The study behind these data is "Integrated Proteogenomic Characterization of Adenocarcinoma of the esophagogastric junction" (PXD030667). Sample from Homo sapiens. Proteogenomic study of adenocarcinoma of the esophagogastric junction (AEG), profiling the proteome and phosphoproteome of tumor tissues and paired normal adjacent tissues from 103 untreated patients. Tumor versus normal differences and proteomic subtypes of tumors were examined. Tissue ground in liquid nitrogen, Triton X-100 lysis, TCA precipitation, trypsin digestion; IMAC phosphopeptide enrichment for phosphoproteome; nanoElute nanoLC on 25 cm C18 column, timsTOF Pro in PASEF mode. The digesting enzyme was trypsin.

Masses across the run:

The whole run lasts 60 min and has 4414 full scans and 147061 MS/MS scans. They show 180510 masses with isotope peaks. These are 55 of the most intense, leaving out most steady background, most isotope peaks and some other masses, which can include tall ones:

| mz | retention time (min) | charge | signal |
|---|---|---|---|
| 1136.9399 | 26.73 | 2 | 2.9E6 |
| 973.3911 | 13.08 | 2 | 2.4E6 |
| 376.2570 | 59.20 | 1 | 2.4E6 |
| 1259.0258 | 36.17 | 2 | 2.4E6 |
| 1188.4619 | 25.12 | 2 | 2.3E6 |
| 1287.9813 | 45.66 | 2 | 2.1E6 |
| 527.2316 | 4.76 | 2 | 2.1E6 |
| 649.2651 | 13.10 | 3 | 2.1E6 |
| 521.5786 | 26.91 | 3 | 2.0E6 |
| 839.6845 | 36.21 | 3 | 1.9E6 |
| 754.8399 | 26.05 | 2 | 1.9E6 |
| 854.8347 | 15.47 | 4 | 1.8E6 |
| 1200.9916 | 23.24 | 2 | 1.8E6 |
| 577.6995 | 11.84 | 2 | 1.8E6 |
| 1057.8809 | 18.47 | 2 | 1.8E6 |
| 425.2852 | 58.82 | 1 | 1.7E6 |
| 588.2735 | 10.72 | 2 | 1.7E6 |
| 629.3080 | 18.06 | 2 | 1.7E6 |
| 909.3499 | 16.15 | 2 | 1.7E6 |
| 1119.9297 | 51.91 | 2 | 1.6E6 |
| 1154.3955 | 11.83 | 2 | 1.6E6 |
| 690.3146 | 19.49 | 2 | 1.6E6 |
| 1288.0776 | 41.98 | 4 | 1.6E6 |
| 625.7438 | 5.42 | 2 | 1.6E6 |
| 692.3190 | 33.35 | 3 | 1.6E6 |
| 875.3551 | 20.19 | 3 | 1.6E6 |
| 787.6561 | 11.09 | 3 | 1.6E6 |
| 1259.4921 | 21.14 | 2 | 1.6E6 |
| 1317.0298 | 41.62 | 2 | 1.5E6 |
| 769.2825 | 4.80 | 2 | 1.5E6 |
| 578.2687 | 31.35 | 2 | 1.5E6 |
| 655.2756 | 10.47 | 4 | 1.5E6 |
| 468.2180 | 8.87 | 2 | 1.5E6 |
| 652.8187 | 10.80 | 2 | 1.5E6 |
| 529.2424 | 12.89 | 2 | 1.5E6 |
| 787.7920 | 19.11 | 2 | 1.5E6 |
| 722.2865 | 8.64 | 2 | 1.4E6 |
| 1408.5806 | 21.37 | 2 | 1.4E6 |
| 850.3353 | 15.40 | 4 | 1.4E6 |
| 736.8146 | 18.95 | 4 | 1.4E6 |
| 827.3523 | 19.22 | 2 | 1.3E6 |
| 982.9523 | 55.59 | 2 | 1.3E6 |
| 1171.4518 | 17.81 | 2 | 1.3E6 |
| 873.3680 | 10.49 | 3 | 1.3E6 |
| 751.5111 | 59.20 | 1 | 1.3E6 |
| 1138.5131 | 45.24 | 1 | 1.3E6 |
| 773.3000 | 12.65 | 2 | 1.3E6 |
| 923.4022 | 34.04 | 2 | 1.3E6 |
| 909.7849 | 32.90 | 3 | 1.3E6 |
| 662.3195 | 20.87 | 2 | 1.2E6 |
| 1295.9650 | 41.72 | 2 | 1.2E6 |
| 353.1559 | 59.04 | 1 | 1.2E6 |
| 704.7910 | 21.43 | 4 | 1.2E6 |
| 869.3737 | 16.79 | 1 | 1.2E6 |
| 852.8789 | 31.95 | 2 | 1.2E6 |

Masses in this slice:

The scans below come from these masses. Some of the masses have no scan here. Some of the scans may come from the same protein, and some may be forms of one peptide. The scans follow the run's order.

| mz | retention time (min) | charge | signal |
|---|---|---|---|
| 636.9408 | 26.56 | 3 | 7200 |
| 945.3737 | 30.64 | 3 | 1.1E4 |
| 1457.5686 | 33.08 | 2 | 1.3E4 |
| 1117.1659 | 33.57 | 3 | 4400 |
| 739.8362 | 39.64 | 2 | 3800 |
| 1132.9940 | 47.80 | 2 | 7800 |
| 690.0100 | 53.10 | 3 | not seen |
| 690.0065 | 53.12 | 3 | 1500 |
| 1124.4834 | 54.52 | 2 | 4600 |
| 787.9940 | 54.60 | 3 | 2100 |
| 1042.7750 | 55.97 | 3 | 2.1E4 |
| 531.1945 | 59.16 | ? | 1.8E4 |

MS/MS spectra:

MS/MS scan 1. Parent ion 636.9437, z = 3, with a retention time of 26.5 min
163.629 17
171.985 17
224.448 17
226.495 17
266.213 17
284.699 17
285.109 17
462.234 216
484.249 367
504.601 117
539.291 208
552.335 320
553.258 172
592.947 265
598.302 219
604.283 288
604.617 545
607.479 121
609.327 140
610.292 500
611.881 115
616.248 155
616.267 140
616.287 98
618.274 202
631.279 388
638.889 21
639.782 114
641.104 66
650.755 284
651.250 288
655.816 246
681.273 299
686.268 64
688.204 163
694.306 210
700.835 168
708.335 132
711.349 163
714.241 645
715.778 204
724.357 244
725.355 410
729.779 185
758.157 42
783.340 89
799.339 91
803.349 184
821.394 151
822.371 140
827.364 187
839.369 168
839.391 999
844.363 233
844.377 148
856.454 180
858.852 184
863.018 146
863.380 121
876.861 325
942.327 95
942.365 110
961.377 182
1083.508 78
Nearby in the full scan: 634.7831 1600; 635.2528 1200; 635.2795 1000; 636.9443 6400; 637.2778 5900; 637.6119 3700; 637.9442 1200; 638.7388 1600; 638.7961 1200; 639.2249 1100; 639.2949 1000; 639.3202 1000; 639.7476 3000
Peak assignments: 484.249 = y8^2+, 598.302 = y10^2+, 604.283 = p-H3PO4^3+, 604.617 = p-H3PO4^3+ isotope, 609.327 = y5, 616.267 = b6-H3PO4, 631.279 = p-NH3^3+, 650.755 = b11^2+, 655.816 = y11^2+, 686.268 = b12^2+, 714.241 = b6, 724.357 = y6, 729.779 = b13^2+, 821.394 = y7-H2O, 822.371 = y7-NH3, 839.391 = y7, 844.377 = b8-H3PO4, 858.852 = b15-H2O^2+, 942.365 = b8
Shortlist: {"S[Phospho]RSTSDLDKDDASYLR": "60%", "SRS[Phospho]TSDLDKDDASYLR": "20%", "SRSTS[Phospho]DLDKDDASYLR": "10%", "SRST[Phospho]SDLDKDDASYLR": "5%"}
The doubt is over which residue is modified.
Protein: Centrosomal protein of 192 kDa (CEP192, Q8TEP8)

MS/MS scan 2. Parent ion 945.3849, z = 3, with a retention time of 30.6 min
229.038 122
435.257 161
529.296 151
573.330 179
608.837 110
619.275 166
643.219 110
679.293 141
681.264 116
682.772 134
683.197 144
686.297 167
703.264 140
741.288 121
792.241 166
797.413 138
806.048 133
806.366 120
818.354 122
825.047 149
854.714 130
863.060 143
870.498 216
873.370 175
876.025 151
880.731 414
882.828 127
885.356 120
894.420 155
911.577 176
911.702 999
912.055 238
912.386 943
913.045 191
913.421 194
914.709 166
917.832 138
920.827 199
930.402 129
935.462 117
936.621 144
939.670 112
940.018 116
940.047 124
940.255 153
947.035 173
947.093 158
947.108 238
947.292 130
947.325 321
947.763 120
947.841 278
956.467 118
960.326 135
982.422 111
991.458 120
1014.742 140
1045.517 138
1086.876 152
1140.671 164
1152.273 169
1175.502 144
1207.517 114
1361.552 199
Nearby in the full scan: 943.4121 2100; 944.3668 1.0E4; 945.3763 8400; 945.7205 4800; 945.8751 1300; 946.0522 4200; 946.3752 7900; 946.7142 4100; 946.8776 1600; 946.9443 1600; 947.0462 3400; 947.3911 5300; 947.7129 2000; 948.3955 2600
Peak assignments: 435.257 = y8^2+, 529.296 = y10^2+, 573.330 = y5, 643.219 = b5, 797.413 = y16^2+
Shortlist: {"RFGDS[Phospho]S[Phospho]DSDNGFSSTGSTPAKPTVEK": "15%", "RFGDS[Phospho]SDS[Phospho]DNGFSSTGSTPAKPTVEK": "10%", "RFGDS[Phospho]SDSDNGFS[Phospho]STGSTPAKPTVEK": "5%", "RFGDS[Phospho]SDSDNGFSS[Phospho]TGSTPAKPTVEK": "5%"}
The doubt is over which residue is modified.
Protein: m7GpppN-mRNA hydrolase (DCP2, Q8IU60), if the peptide is right

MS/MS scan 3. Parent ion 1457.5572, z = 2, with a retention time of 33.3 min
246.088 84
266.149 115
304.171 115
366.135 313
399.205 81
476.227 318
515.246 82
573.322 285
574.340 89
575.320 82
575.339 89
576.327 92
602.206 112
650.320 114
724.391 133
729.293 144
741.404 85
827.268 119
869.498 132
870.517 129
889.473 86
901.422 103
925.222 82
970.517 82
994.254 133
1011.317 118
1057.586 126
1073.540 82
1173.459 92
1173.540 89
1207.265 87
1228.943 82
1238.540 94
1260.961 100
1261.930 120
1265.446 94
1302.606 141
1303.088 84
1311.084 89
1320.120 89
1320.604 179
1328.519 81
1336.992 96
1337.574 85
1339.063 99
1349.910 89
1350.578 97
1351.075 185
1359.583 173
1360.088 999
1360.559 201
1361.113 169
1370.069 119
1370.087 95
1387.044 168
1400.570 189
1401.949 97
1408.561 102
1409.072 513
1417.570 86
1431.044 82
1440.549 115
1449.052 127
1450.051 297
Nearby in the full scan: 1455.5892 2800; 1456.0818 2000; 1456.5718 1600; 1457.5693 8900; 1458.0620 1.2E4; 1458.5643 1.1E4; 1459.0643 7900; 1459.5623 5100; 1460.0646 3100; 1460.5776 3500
Peak assignments: 304.171 = b2, 476.227 = b4, 573.322 = y5, 827.268 = b7-H3PO4, 869.498 = y8, 994.254 = b8-H3PO4, 1057.586 = y10, 1207.265 = b9, 1261.930 = b23-NH3^2+, 1408.561 = p-H3PO4^2+, 1449.052 = p-NH3^2+
Shortlist: {"RFGDS[Phospho]S[Phospho]DS[Phospho]DNGFSSTGSTPAKPTVEK": "75%"}
Protein: m7GpppN-mRNA hydrolase (DCP2, Q8IU60), if the peptide is right

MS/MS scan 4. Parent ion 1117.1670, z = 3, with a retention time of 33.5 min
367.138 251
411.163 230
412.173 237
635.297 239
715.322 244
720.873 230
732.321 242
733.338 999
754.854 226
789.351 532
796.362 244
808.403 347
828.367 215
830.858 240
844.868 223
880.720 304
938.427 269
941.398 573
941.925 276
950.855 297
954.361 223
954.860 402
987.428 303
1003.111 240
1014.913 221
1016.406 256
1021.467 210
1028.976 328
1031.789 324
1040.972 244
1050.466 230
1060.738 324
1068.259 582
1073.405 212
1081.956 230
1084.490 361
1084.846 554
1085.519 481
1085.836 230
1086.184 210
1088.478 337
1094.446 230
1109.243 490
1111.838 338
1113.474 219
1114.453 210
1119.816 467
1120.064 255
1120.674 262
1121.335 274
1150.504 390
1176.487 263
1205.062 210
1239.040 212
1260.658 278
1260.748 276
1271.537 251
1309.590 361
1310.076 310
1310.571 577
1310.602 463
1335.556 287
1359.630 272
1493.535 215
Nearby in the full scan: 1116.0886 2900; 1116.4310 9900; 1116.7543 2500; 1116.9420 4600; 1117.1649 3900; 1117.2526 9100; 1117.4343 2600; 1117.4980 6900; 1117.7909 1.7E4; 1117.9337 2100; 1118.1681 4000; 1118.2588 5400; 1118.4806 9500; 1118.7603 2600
Peak assignments: 411.163 = y3, 732.321 = b7, 789.351 = b8, 808.403 = y6, 941.398 = y15^2+, 1084.490 = p-H3PO4^3+, 1271.537 = b24^2+, 1309.590 = y23^2+, 1335.556 = b25^2+, 1359.630 = y11-H2O
Shortlist: {"SGLSC[Carbamidomethyl]QVGSATSHPVSC[Carbamidomethyl]QEPIDEDQRIS[Phospho]PK": "60%"}
Protein: Centrosomal protein of 192 kDa (CEP192, Q8TEP8), if the peptide is right

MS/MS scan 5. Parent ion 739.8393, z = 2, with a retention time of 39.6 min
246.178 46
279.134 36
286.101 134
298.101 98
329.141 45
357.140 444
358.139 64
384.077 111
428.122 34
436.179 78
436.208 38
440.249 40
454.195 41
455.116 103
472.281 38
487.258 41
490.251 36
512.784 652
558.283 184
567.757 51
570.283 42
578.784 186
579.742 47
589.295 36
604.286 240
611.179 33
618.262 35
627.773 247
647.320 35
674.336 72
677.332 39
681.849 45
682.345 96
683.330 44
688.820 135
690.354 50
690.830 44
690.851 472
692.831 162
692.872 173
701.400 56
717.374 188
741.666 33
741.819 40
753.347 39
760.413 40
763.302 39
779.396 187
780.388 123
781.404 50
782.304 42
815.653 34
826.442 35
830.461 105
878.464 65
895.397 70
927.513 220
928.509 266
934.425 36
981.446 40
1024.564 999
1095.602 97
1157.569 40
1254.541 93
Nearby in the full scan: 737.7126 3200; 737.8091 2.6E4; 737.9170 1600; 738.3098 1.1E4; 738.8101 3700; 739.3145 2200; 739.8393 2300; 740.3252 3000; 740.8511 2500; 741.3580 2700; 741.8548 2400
Peak assignments: 246.178 = y2, 286.101 = b3-H3PO4, 357.140 = b4-H3PO4, 384.077 = b3, 454.195 = b5-H3PO4, 455.116 = b4, 490.251 = y4, 512.784 = y9^2+, 604.286 = y5, 690.851 = p-H3PO4^2+, 717.374 = y6, 830.461 = y7, 927.513 = y8, 1024.564 = y9, 1095.602 = y10
Shortlist: {"S[Phospho]SEAPPLINEDVK": "55%", "SS[Phospho]EAPPLINEDVK": "40%"}
The doubt is over which residue is modified.
Protein: Dolichyl-diphosphooligosaccharide--protein glycosyltransferase subunit 1 (RPN1, P04843)

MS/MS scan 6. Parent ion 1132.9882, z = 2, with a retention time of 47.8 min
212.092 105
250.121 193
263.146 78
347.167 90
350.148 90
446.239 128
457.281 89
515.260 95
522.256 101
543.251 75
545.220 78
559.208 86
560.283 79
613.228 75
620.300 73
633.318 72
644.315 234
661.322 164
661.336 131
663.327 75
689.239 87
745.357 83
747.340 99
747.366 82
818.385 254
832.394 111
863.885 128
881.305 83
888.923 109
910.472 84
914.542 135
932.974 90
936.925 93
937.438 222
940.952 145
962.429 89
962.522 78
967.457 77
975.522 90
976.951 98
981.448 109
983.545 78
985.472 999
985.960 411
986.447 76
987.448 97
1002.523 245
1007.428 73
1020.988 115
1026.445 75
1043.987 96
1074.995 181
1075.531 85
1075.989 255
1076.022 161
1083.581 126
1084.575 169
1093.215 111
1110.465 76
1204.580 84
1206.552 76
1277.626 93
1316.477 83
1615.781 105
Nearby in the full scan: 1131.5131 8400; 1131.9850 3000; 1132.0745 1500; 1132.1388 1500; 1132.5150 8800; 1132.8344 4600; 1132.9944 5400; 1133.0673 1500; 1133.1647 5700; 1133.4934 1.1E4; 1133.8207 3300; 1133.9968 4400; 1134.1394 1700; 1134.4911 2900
Peak assignments: 560.283 = b6-H3PO4, 633.318 = y5, 661.336 = b7-H3PO4, 747.366 = y6, 832.394 = b9-H3PO4, 976.951 = y19-NH3^2+, 985.472 = y19^2+, 1002.523 = y9, 1204.580 = y11
Shortlist: {"QS[Phospho]PPPATGNMSDALANAVC[Carbamidomethyl]QR": "95%"}
Protein: Isoform 2 of LIM and senescent cell antigen-like-containing domain protein 2 (LIMS2, Q7Z4I7-2)

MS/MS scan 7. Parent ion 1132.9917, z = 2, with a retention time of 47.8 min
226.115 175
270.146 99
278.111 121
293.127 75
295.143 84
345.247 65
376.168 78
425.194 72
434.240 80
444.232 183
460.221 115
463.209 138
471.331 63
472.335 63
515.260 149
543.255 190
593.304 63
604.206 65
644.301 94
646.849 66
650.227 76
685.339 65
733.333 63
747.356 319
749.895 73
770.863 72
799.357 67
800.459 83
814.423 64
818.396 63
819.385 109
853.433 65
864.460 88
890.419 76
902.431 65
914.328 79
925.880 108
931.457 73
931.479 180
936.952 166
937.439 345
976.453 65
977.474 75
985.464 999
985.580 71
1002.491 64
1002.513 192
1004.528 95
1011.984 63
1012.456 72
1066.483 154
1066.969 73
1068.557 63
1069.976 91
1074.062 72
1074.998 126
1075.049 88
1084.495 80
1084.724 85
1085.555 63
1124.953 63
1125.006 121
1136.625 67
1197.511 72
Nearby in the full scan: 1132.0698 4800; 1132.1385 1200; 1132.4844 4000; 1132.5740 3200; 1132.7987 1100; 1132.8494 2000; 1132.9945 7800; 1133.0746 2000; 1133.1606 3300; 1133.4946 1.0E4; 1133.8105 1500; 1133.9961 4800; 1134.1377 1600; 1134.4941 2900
Same precursor as scan 6 and at about the same time. Recurring here: that scan's y6, y9 and y19^2+.
Peak assignments: 270.146 = int. PAT, 295.143 = b3-H3PO4, 463.209 = y3, 747.356 = y6, 818.396 = y7, 931.479 = y8, 976.453 = y19-H2O^2+, 985.464 = y19^2+, 1002.513 = y9
Shortlist: {"QS[Phospho]PPPATGNMSDALANAVC[Carbamidomethyl]QR": "85%"}
Protein: Isoform 2 of LIM and senescent cell antigen-like-containing domain protein 2 (LIMS2, Q7Z4I7-2)

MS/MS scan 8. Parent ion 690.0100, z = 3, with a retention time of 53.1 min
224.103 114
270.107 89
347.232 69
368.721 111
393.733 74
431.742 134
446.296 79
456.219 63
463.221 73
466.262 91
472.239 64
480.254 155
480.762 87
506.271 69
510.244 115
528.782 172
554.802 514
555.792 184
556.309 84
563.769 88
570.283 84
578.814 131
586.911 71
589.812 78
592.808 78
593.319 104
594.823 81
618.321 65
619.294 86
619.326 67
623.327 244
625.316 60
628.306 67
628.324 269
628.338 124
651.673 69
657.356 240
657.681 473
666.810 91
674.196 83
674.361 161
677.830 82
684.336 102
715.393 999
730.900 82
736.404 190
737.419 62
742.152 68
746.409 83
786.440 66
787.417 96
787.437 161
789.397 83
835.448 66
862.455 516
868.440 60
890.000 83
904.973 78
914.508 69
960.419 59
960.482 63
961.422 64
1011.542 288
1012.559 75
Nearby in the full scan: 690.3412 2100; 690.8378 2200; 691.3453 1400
Peak assignments: 270.107 = int. PGD, 347.232 = y3, 446.296 = y4, 480.254 = b9-H3PO4^2+, 506.271 = y10^2+, 510.244 = b4, 528.782 = b10-H3PO4^2+, 554.802 = y11^2+, 592.808 = b11-H3PO4^2+, 623.327 = b5, 628.338 = b12-H3PO4^2+, 657.356 = p-H3PO4^3+, 666.810 = y13^2+, 674.361 = y14-H3PO4^2+, 684.336 = p-NH3^3+, 715.393 = y7, 730.900 = y15-H3PO4^2+, 736.404 = b6, 786.440 = y8, 862.455 = b8-H3PO4, 914.508 = y9, 960.419 = b8, 961.422 = b8 isotope, 1011.542 = y10
Shortlist: {"PQFHLLGS[Phospho]PPQAPGDVSLK": "99%"}
Protein: Kelch-like protein 42 (KLHL42, Q9P2K6)

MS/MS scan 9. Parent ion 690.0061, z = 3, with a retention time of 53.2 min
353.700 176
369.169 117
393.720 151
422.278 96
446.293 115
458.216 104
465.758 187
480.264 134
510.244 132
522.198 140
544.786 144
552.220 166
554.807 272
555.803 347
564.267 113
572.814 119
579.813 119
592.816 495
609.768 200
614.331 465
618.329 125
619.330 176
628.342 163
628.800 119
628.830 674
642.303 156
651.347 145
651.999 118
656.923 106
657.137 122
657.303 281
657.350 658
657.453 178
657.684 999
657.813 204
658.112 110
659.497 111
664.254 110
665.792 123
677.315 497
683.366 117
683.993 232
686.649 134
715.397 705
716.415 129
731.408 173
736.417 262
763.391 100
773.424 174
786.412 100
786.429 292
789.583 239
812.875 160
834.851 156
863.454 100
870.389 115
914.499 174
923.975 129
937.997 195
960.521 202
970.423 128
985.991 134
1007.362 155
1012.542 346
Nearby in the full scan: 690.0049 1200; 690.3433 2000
The same precursor as scan 8 and at about the same time. The peaks in common include scan 8's b4, b6, y4, y7, y8, y9 and y11^2+.
Peak assignments: 393.720 = y8^2+, 446.293 = y4, 480.264 = b9-H3PO4^2+, 510.244 = b4, 554.807 = y11^2+, 592.816 = b11-H3PO4^2+, 628.342 = b12-H3PO4^2+, 657.350 = p-H3PO4^3+, 657.684 = p-H3PO4^3+ isotope, 657.813 = y13-H2O^2+, 677.315 = b12^2+, 715.397 = y7, 736.417 = b6, 786.429 = y8, 914.499 = y9, 985.991 = y18^2+
Shortlist: {"PQFHLLGS[Phospho]PPQAPGDVSLK": "99%"}
Protein: Kelch-like protein 42 (KLHL42, Q9P2K6)

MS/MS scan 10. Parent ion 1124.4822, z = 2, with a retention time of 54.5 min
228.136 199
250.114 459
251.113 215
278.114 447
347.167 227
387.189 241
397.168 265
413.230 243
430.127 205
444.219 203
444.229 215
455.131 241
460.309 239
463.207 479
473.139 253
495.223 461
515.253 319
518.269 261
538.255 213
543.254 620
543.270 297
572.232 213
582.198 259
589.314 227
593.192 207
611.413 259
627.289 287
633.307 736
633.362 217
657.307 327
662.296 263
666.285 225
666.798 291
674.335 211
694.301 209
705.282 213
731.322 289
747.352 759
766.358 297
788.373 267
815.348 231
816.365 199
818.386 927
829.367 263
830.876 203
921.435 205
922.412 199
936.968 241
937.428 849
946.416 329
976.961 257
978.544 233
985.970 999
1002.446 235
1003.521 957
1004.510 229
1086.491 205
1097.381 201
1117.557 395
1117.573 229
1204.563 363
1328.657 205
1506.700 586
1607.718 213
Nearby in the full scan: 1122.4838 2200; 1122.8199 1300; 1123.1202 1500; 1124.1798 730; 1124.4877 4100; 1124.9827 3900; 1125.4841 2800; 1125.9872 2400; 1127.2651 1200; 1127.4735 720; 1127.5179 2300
Relative to scan 6, the neutral mass is about 17.01 Da lighter. Shared peaks include that scan's y5, y6 and y11.
Peak assignments: 278.114 = b3-H3PO4, 455.131 = b4-H2O, 463.207 = y3, 473.139 = b4, 538.255 = int. PPATGN, 543.254 = b6-H3PO4, 633.307 = y5, 747.352 = y6, 815.348 = b9-H3PO4, 818.386 = y7, 830.876 = y16-H2O^2+, 946.416 = b10-H3PO4, 976.961 = y19-NH3^2+, 1204.563 = y11, 1607.718 = y15
Shortlist: {"[Gln->pyro-Glu]-QS[Phospho]PPPATGNMSDALANAVC[Carbamidomethyl]QR": "99%"}
Protein: Isoform 2 of LIM and senescent cell antigen-like-containing domain protein 2 (LIMS2, Q7Z4I7-2)

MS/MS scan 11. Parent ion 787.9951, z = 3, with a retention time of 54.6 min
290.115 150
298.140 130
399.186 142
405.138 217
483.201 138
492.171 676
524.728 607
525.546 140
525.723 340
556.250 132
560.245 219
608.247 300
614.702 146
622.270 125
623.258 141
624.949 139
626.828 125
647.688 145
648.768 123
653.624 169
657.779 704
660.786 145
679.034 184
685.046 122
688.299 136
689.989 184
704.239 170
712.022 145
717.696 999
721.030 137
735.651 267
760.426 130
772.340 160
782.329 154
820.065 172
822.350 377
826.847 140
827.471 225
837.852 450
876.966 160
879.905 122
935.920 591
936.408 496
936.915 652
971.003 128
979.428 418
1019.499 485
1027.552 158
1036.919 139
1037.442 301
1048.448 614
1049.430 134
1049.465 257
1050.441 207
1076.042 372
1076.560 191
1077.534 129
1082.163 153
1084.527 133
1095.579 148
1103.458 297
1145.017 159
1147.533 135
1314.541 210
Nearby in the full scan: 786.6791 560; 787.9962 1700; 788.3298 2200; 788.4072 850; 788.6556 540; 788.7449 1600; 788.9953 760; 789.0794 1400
Peak assignments: none
Shortlist: no confident match

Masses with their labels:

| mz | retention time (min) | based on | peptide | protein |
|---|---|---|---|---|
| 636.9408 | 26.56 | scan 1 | S[Phospho]RSTSDLDKDDASYLR (site uncertain) | CEP192 |
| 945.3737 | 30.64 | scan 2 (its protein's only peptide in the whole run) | RFGDS[Phospho]S[Phospho]DSDNGFSSTGSTPAKPTVEK (only a guess) | DCP2, if the peptide is right (rests on one peptide) |
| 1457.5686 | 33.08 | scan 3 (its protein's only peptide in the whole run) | RFGDS[Phospho]S[Phospho]DS[Phospho]DNGFSSTGSTPAKPTVEK (uncertain) | DCP2, if the peptide is right (rests on one peptide) |
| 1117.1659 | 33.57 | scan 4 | SGLSC[Carbamidomethyl]QVGSATSHPVSC[Carbamidomethyl]QEPIDEDQRIS[Phospho]PK (uncertain) | CEP192, if the peptide is right |
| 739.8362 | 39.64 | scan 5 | S[Phospho]SEAPPLINEDVK (site uncertain) | RPN1 |
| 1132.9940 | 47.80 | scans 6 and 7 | QS[Phospho]PPPATGNMSDALANAVC[Carbamidomethyl]QR | LIMS2 |
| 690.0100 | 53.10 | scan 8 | PQFHLLGS[Phospho]PPQAPGDVSLK | KLHL42 |
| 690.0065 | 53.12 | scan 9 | PQFHLLGS[Phospho]PPQAPGDVSLK | KLHL42 |
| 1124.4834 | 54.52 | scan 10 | [Gln->pyro-Glu]-QS[Phospho]PPPATGNMSDALANAVC[Carbamidomethyl]QR | LIMS2 |
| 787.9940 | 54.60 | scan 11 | unknown | - |
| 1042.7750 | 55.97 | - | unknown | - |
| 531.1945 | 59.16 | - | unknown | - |